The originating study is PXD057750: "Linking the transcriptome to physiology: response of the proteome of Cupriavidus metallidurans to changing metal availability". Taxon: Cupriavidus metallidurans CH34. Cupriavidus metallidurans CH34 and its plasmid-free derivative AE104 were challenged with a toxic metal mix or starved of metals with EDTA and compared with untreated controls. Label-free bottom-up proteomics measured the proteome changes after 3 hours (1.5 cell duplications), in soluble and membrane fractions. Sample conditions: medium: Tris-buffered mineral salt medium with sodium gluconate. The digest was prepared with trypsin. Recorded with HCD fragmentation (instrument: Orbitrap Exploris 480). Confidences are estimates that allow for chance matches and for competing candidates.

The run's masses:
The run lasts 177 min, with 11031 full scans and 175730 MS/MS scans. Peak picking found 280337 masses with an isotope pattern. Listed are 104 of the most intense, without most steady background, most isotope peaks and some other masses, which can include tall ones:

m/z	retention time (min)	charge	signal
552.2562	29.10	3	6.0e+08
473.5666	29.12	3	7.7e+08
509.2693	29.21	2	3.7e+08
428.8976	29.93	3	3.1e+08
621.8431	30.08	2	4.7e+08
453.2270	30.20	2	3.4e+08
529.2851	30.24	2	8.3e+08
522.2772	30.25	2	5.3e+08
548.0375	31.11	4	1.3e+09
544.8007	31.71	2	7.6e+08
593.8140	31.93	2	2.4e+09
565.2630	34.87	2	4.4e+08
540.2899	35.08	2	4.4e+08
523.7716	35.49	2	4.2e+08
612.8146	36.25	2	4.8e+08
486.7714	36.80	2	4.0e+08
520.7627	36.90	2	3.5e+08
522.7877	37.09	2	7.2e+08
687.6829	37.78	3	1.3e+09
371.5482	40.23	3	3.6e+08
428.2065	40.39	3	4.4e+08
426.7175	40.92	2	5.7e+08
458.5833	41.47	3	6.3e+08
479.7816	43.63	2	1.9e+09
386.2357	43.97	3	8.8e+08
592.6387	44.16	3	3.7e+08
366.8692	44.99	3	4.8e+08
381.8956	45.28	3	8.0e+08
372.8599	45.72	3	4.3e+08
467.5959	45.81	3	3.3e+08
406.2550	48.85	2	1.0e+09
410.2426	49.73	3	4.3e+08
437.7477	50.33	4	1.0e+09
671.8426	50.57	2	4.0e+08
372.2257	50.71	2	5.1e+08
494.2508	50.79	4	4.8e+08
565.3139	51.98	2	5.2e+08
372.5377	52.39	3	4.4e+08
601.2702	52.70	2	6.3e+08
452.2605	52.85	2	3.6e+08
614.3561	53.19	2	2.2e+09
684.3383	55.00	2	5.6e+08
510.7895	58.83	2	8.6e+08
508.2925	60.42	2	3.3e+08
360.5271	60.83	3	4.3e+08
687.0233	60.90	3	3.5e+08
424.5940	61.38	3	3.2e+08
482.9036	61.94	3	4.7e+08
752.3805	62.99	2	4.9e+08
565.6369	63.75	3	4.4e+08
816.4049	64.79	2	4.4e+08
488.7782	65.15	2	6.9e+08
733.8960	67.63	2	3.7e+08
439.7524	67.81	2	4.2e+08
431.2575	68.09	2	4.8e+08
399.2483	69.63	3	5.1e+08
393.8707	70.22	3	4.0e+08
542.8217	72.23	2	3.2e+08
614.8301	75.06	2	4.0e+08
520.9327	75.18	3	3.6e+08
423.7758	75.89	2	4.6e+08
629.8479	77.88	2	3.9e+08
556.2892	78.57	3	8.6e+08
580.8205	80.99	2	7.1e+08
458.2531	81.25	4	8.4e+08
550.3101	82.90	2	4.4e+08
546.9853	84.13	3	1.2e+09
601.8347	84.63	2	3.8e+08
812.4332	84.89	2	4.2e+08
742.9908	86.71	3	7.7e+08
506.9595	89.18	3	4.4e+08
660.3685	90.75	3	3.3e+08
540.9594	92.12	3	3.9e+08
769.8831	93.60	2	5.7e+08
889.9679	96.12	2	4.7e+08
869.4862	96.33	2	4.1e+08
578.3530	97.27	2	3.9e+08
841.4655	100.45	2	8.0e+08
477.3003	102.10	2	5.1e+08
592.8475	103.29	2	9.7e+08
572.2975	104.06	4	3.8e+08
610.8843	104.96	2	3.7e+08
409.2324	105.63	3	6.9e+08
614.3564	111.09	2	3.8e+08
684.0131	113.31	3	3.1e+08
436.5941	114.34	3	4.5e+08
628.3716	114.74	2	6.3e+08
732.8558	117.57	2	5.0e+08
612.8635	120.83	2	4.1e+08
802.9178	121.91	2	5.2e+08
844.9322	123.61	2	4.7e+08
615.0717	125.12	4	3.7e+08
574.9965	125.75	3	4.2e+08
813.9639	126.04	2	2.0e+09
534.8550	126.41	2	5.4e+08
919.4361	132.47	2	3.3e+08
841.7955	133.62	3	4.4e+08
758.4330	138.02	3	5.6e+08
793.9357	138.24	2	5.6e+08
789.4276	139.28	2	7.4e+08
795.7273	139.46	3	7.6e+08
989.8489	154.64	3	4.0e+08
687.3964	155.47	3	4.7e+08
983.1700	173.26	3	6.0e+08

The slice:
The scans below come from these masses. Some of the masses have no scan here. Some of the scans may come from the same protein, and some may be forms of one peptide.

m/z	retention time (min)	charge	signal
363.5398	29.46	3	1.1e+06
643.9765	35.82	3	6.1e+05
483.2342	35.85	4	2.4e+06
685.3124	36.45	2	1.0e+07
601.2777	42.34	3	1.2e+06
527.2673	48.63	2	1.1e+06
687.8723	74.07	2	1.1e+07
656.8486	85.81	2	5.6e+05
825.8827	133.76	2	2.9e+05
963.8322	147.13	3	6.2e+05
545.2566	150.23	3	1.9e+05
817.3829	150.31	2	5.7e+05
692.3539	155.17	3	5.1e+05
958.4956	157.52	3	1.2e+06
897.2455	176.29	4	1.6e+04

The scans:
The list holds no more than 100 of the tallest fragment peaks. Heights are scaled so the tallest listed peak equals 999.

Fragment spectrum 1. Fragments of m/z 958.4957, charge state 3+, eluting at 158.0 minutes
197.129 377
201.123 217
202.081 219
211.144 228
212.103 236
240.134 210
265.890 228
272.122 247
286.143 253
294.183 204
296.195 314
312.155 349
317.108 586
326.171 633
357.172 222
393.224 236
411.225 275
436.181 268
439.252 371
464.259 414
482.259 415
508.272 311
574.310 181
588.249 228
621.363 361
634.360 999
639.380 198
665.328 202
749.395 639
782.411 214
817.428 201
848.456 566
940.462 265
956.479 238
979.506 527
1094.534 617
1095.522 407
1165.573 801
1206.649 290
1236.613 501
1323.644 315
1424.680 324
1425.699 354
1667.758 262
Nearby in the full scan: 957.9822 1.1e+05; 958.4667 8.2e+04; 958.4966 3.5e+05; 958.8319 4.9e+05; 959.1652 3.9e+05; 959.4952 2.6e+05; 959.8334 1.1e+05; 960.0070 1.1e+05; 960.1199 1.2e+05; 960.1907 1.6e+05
Peptide matches: {"LSLPVELPSVAGAGSATSAADMVDGLAFAR": 0.90}
Source protein: Segregation and condensation protein A (scpA, Q1LJN0)
Fragment ions: 197.129 (int PV); 201.123 (b2); 211.144 (int LP); 272.122 (int VDG); 296.195 (b3-H2O); 326.171 (int PVE); 393.224 (y3); 464.259 (y4); 621.363 (b6-H2O); 634.360 (y6); 639.380 (b6); 749.395 (y7); 848.456 (y8); 979.506 (y9); 1094.534 (y10); 1165.573 (y11); 1236.613 (y12); 1323.644 (y13); 1424.680 (y14)

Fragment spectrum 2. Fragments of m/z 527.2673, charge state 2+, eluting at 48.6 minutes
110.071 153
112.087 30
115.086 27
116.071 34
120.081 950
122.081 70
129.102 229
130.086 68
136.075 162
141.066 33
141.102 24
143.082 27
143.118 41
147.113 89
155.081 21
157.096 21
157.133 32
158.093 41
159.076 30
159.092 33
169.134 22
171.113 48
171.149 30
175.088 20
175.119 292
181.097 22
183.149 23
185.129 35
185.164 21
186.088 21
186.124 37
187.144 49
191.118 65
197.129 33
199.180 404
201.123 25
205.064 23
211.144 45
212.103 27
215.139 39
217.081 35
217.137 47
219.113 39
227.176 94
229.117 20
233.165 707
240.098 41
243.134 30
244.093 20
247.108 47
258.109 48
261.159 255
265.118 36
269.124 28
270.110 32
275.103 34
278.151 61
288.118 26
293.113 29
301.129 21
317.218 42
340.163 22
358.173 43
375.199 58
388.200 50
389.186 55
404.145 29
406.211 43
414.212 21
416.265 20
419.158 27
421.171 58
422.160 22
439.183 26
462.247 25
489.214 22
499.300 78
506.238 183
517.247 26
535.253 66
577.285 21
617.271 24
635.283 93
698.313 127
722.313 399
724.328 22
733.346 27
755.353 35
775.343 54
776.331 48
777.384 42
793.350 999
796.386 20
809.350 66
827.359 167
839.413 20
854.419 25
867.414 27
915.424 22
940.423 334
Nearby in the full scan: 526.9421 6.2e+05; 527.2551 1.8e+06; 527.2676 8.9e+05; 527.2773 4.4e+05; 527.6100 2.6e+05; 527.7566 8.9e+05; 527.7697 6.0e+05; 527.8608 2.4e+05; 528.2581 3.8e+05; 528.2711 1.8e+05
Peptide matches: {"LLEYEQMK": 0.99}
Source protein: Segregation and condensation protein A (scpA, Q1LJN0)
Fragment ions: 129.102 (y1-H2O); 130.086 (y1-NH3); 136.075 (imm(Y)); 147.113 (y1); 199.180 (a2); 227.176 (b2); 278.151 (y2); 388.200 (y3-H2O); 389.186 (y3-NH3); 406.211 (y3); 517.247 (y4-H2O); 535.253 (y4); 698.313 (y5); 809.350 (y6-H2O); 827.359 (y6)
Probable second peptide in the scan: LFASEMAER (2+, m/z 527.25): 175.119 (y1); 261.159 (b2); 375.199 (y3); 506.238 (y4); 635.283 (y5); 722.313 (y6); 793.350 (y7); 940.423 (y8)

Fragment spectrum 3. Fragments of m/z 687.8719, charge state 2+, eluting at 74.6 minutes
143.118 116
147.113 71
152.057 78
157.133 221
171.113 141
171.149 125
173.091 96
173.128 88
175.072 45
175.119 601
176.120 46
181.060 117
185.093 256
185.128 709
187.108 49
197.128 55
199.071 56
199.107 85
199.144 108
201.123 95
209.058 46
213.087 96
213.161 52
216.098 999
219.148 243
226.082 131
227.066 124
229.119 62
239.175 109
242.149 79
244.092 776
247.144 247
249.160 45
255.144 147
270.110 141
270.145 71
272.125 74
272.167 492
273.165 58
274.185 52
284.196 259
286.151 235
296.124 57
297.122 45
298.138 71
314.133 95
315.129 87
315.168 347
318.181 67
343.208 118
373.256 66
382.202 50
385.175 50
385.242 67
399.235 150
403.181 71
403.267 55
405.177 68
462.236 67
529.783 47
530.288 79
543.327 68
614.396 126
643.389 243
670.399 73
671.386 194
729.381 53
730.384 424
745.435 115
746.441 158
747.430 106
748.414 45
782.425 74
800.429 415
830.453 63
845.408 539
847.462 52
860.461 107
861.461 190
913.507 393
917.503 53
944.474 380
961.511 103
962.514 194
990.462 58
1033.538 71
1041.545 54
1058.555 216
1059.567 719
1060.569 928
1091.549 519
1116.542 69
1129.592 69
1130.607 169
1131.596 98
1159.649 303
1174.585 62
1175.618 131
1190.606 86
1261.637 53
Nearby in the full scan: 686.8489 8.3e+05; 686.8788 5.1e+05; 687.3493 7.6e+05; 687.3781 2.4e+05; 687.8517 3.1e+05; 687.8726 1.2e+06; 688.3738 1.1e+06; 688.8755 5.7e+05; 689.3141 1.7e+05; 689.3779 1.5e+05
Peptide matches: {"SQVFIEQSLAPR": 0.99}
Source protein: Segregation and condensation protein A (scpA, Q1LJN0)
Fragment ions: 175.119 (y1); 176.120 (y1 iso1); 199.071 (b2-NH3); 216.098 (b2); 255.144 (y2-NH3); 272.167 (y2); 298.138 (b3-NH3); 315.168 (b3); 343.208 (y3); 462.236 (b4); 543.327 (y5); 671.386 (y6); 782.425 (y7-H2O); 800.429 (y7); 913.507 (y8); 1060.569 (y9); 1159.649 (y10)
Probable second peptide in the scan: DQAPTDMGALVVR (2+, m/z 686.85): 244.092 (b2); 274.185 (y2); 315.129 (b3); 373.256 (y3); 614.396 (y6); 745.435 (y7); 860.461 (y8); 961.511 (y9)

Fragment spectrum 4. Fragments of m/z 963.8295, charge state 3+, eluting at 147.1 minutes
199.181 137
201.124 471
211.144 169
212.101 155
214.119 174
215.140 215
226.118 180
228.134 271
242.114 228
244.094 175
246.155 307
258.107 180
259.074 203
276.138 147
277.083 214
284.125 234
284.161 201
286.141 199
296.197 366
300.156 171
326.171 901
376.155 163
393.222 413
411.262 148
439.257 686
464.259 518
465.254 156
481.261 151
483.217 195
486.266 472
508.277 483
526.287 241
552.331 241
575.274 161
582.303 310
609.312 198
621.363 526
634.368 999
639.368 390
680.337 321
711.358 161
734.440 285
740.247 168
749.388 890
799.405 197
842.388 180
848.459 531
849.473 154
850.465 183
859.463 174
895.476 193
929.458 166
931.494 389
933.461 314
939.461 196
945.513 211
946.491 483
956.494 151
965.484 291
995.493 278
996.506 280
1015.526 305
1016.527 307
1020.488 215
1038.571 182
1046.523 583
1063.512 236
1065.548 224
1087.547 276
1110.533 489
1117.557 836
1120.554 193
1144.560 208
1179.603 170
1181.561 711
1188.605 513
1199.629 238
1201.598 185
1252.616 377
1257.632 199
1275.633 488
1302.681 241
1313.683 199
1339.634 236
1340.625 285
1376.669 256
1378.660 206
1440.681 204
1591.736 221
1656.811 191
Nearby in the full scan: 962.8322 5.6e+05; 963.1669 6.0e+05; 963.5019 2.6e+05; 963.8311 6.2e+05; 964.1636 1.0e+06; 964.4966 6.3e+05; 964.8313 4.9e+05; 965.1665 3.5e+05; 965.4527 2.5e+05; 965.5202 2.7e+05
Compared with scan 1, this peptide measures about 16.00 Da heavier. Recurring here: that scan's b2, b6, y3, y4, y6, y7 and y8. Shifted by that mass: that scan's y9 to 995.493, y10 to 1110.533, y11 to 1181.561, y12 to 1252.616, y13 to 1339.634.
Peptide matches: {"LSLPVELPSVAGAGSATSAADM(ox)VDGLAFAR": 0.99}
Source protein: Segregation and condensation protein A (scpA, Q1LJN0)
Fragment ions: 201.124 (b2); 228.134 (int VAG); 246.155 (y2); 258.107 (int AAD); 284.161 (int PSV); 286.141 (int DGL); 296.197 (b3-H2O); 326.171 (int PVE); 393.222 (y3); 411.262 (b4); 439.257 (int LPVE); 464.259 (y4); 621.363 (b6-H2O); 634.368 (y6); 639.368 (b6); 734.440 (b7-H2O); 749.388 (y7); 848.459 (y8); 931.494 (y9-CH4SO); 995.493 (y9); 1046.523 (y10-CH4SO); 1110.533 (y10); 1117.557 (y24-NH3^2+); 1181.561 (y11); 1188.605 (y12-CH4SO); 1252.616 (y12); 1275.633 (y13-CH4SO); 1339.634 (y13); 1440.681 (y14)

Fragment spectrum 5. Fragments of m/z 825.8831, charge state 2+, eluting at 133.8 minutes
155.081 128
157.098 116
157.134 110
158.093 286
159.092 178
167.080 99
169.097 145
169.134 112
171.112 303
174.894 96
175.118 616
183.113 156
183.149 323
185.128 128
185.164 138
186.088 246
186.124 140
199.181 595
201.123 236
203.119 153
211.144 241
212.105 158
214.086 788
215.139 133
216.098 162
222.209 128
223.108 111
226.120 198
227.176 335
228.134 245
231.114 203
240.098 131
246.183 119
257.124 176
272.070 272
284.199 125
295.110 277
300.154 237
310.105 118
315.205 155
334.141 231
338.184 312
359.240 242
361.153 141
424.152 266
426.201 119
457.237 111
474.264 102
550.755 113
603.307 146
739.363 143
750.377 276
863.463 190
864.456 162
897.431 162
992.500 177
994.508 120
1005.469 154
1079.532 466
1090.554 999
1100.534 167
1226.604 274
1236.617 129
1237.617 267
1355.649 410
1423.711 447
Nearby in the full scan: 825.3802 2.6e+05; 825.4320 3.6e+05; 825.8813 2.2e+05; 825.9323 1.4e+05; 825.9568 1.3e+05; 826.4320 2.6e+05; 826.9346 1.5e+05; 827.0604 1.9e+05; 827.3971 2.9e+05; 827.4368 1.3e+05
Peptide matches: {"FM(ox)EFSELFEDAIR via the M+1 peak": 0.99}
Source protein: Segregation and condensation protein A (scpA, Q1LJN0)
Fragment ions: 158.093 (y1-NH3); 175.118 (y1); 231.114 (b2-CH4SO); 295.110 (b2); 300.154 (int DAI); 359.240 (y3); 424.152 (b3); 457.237 (y4-NH3); 474.264 (y4); 603.307 (y5); 750.377 (y6); 863.463 (y7); 992.500 (y8); 1079.532 (y9); 1226.604 (y10); 1355.649 (y11)

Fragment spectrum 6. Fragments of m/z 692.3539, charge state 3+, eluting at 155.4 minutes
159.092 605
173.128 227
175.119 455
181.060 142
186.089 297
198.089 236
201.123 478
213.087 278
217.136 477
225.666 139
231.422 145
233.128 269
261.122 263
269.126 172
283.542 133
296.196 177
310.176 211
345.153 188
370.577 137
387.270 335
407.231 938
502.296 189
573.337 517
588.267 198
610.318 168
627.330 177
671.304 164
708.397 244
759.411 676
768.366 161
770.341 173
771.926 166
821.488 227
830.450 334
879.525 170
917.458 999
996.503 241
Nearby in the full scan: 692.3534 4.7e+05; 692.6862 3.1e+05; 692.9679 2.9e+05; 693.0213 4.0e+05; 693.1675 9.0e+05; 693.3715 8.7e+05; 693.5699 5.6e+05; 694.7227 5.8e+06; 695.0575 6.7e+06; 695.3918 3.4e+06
Peptide matches: {"FPDVETLDLQSAWADVLR": 0.90}
Source protein: Segregation and condensation protein A (scpA, Q1LJN0)
Fragment ions: 159.092 (imm(W)); 175.119 (y1); 217.136 (a2); 345.153 (int SAW); 387.270 (y3); 502.296 (y4); 573.337 (y5); 588.267 (b5); 671.304 (b6-H2O); 759.411 (y6); 830.450 (y7)

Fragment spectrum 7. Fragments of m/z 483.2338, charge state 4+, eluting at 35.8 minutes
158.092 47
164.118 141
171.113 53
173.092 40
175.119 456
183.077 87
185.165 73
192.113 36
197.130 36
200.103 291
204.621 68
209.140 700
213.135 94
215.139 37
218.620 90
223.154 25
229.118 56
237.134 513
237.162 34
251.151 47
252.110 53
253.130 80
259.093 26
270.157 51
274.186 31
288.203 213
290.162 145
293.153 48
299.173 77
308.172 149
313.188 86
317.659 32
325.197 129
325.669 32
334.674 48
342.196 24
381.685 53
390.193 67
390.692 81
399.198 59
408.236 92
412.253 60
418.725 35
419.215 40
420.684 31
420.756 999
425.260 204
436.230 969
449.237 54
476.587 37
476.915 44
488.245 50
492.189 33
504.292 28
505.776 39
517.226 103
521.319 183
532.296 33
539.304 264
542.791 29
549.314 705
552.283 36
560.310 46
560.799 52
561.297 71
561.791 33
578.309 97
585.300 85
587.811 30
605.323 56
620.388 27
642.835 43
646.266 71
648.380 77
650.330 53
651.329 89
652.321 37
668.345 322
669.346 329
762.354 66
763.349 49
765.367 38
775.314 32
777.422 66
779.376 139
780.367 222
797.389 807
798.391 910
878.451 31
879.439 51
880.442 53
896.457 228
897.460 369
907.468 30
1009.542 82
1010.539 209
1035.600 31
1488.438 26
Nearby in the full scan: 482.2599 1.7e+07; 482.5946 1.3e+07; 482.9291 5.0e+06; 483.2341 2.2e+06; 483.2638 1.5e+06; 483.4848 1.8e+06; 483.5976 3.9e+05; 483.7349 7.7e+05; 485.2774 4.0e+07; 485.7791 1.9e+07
Peptide matches: {"KADSDEEAEDPRAELVR": 0.90}
Source protein: Segregation and condensation protein A (scpA, Q1LJN0)
Fragment ions: 158.092 (y1-NH3); 175.119 (y1); 274.186 (y2); 420.756 (y7^2+); 517.226 (b5); 542.791 (y9^2+); 578.309 (y10^2+); 642.835 (y11^2+); 646.266 (b6); 775.314 (b7)
Probable second peptide in the scan: HVAQLVEENHLR (3+, m/z 482.26): 237.134 (b2); 288.203 (y2); 308.172 (b3); 425.260 (y3); 436.230 (b4); 539.304 (y4); 549.314 (b5); 648.380 (b6); 668.345 (y5); 777.422 (b7); 797.389 (y6); 896.457 (y7); 1009.542 (y8)

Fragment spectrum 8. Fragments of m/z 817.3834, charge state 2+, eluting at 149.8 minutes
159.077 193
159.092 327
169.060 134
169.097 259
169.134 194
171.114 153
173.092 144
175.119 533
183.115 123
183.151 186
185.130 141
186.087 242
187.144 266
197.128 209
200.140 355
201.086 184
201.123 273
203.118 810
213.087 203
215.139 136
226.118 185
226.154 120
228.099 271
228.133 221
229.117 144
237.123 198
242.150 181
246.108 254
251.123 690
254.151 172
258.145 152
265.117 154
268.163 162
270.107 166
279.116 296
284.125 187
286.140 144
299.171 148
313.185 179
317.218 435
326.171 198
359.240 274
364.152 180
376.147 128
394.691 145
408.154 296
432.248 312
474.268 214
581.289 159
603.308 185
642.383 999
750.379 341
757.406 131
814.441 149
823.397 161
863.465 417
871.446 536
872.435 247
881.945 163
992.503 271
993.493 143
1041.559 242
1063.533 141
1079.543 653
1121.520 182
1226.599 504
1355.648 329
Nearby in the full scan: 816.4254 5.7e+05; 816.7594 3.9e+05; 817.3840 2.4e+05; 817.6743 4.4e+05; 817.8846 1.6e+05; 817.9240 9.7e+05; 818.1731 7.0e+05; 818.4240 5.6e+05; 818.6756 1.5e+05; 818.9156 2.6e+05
Peptide matches: {"FMEFSELFEDAIR": 0.99}
Source protein: Segregation and condensation protein A (scpA, Q1LJN0)
Fragment ions: 175.119 (y1); 251.123 (a2); 279.116 (b2); 359.240 (y3); 364.152 (int EFS); 408.154 (b3); 474.268 (y4); 603.308 (y5); 750.379 (y6); 863.465 (y7); 992.503 (y8); 1079.543 (y9); 1226.599 (y10); 1355.648 (y11)

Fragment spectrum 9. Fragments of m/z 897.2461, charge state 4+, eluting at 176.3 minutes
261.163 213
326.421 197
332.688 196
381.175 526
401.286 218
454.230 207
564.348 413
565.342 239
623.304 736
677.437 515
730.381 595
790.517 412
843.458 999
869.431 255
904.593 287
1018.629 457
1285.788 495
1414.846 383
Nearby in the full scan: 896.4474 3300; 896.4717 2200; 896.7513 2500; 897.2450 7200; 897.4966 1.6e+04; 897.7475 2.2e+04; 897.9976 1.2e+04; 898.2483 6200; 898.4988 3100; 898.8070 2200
Peptide matches: {"LPQDLYIPPDALEVFLEAFEGPLDLLLYLIR": 0.90}
Source protein: Segregation and condensation protein A (scpA, Q1LJN0)
Fragment ions: 381.175 (int PPDA); 401.286 (y3); 454.230 (b4); 564.348 (y4); 623.304 (int PPDALE); 677.437 (y5); 730.381 (b6); 790.517 (y6); 843.458 (b7); 1018.629 (y8); 1285.788 (y11); 1414.846 (y12)

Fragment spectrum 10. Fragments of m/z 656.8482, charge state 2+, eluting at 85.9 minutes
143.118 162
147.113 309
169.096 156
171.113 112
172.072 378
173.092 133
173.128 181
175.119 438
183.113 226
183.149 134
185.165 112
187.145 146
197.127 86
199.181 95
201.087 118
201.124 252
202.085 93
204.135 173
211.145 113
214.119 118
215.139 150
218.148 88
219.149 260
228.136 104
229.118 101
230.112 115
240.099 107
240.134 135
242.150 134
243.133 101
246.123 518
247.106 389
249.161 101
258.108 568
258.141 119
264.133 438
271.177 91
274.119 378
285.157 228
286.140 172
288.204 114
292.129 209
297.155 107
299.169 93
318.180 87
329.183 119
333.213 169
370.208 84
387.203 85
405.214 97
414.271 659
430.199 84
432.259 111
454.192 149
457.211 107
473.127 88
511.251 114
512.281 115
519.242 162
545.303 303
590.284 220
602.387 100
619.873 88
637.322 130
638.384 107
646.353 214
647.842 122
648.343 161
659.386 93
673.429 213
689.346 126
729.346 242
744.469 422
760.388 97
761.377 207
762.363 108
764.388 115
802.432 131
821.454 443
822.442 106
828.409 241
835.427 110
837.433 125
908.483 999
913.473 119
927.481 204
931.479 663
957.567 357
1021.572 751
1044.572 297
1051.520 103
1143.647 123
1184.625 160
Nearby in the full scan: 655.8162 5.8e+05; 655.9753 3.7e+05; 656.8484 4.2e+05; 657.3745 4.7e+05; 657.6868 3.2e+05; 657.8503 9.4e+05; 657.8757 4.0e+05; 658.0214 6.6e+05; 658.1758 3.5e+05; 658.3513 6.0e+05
Peptide matches: {"QYLSYIEQIR": 0.99}
Source protein: Segregation and condensation protein A (scpA, Q1LJN0)
Fragment ions: 175.119 (y1); 264.133 (a2); 271.177 (y2-NH3); 274.119 (b2-H2O); 288.204 (y2); 292.129 (b2); 387.203 (b3-H2O); 405.214 (b3); 545.303 (y4); 647.842 (precursor-H2O^2+); 648.343 (precursor-NH3^2+); 821.454 (y6); 908.483 (y7); 1021.572 (y8); 1184.625 (y9)
Probable second peptide in the scan: GAEVNVAAGVLSVK (2+, m/z 657.37): 147.113 (y1); 258.108 (b3); 333.213 (y3); 602.387 (y6); 673.429 (y7); 957.567 (y10)

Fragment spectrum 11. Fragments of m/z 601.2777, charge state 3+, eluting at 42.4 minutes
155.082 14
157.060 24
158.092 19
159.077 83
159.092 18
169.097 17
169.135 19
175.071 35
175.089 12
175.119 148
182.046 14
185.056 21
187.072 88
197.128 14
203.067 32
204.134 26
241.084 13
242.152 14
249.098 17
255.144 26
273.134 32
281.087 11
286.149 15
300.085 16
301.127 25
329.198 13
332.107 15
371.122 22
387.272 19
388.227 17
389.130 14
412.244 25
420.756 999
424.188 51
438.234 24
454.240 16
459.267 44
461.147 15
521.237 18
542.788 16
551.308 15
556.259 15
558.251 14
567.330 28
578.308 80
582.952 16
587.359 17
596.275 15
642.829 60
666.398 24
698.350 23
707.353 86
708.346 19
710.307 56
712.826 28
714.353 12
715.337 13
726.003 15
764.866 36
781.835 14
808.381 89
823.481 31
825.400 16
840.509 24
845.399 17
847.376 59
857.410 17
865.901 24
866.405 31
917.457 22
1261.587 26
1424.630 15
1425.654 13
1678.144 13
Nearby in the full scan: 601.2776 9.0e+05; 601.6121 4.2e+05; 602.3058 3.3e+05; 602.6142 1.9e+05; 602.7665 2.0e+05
Relative to scan 7, the neutral mass is about 128.09 Da lighter. Recurring here: that scan's y1, y7^2+, y9^2+, y10^2+ and y11^2+. Shifted by that mass: that scan's b5 to 389.130 (b4 here).
Peptide matches: {"ADSDEEAEDPRAELVR": 0.99}
Source protein: Segregation and condensation protein A (scpA, Q1LJN0)
Fragment ions: 158.092 (y1-NH3); 159.077 (a2); 175.071 (int DS-CO); 175.119 (y1); 185.056 (int DS-H2O); 187.072 (b2); 203.067 (int DS); 332.107 (int SDE); 371.122 (b4-H2O); 387.272 (y3); 389.130 (b4); 412.244 (y7-NH3^2+); 420.756 (y7^2+); 454.240 (int PRAE); 542.788 (y9^2+); 578.308 (y10^2+); 587.359 (y5); 642.829 (y11^2+); 666.398 (int PRAELV); 698.350 (y12-H2O^2+); 707.353 (y12^2+); 764.866 (y13^2+); 808.381 (y14^2+); 823.481 (y7-NH3); 840.509 (y7); 865.901 (y15^2+); 866.405 (y15^2+ iso1)

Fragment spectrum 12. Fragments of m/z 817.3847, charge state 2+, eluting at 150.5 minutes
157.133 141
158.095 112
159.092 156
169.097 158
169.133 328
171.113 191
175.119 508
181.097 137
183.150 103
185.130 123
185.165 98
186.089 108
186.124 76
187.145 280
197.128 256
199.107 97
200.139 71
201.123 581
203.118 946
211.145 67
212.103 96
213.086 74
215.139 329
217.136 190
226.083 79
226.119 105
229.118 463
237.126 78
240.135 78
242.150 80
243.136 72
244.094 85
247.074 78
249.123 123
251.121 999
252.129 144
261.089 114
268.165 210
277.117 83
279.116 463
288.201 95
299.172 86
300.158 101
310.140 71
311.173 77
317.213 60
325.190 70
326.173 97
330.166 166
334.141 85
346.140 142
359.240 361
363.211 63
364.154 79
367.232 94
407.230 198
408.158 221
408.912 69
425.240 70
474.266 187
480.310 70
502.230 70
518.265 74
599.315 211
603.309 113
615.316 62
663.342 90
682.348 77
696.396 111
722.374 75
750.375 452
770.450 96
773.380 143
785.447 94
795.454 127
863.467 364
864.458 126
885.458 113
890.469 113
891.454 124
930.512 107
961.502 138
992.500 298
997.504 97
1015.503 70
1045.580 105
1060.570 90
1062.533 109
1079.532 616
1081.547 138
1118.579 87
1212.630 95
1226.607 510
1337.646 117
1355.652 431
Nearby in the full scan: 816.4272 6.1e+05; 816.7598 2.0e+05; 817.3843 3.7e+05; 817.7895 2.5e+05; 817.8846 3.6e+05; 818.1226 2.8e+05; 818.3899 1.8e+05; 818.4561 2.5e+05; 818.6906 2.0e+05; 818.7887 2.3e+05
The same precursor as scan 8. Shared peaks include scan 8's y4, y5, y6, y7, y8, y9, y10 and y11.
Peptide matches: {"FMEFSELFEDAIR": 0.99}
Source protein: Segregation and condensation protein A (scpA, Q1LJN0)
Fragment ions: 158.095 (y1-NH3); 175.119 (y1); 251.121 (a2); 279.116 (b2); 288.201 (y2); 330.166 (int SEL); 359.240 (y3); 408.158 (b3); 474.266 (y4); 603.309 (y5); 750.375 (y6); 863.467 (y7); 992.500 (y8); 1079.532 (y9); 1226.607 (y10); 1337.646 (y11-H2O); 1355.652 (y11)

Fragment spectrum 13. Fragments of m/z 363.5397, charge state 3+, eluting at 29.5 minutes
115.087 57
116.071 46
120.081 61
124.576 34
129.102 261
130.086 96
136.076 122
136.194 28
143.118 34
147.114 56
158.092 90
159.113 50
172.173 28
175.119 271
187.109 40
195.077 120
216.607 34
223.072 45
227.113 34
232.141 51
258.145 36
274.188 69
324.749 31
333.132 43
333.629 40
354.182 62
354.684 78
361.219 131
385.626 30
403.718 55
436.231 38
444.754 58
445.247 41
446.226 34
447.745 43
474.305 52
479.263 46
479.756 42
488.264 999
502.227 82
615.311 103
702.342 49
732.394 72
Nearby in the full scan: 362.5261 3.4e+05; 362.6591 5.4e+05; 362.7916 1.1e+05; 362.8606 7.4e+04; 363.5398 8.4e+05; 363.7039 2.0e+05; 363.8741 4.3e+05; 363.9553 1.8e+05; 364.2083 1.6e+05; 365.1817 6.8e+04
Peptide matches: {"ISREELSVR": 0.99}
Source protein: Segregation and condensation protein A (scpA, Q1LJN0)
Fragment ions: 158.092 (y1-NH3); 159.113 (int SV-CO); 175.119 (y1); 187.109 (int SV); 274.188 (y2); 361.219 (y3); 436.231 (y7-NH3^2+); 444.754 (y7^2+); 474.305 (y4); 479.263 (y8-H2O^2+); 479.756 (y8-NH3^2+); 488.264 (y8^2+); 502.227 (int SREE); 615.311 (b5); 732.394 (y6)

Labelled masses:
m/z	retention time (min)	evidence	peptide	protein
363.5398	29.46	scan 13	ISREELSVR	scpA
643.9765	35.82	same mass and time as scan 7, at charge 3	KADSDEEAEDPRAELVR	scpA
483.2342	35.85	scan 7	KADSDEEAEDPRAELVR	scpA
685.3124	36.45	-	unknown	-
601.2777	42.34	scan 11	ADSDEEAEDPRAELVR	scpA
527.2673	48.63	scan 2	LLEYEQMK	scpA
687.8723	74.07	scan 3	SQVFIEQSLAPR	scpA
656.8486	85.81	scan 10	QYLSYIEQIR	scpA
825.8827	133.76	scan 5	FM(ox)EFSELFEDAIR via the M+1 peak	scpA
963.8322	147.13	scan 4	LSLPVELPSVAGAGSATSAADM(ox)VDGLAFAR	scpA
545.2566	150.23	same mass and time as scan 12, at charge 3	FMEFSELFEDAIR	scpA
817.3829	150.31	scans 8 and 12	FMEFSELFEDAIR	scpA
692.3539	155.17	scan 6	FPDVETLDLQSAWADVLR	scpA
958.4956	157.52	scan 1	LSLPVELPSVAGAGSATSAADMVDGLAFAR	scpA
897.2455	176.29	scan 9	LPQDLYIPPDALEVFLEAFEGPLDLLLYLIR	scpA

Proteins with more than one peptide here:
- Scans 1, 2, 3, 4, 5, 6, 7, 8, 9, 10, 11, 12 and 13: 10 peptides of Segregation and condensation protein A (scpA, Q1LJN0). These scans cover residues 15-44, 53-83, 100-109, 139-155, 157-164, 183-212, 222-230 and 245-257 of its 301 residues.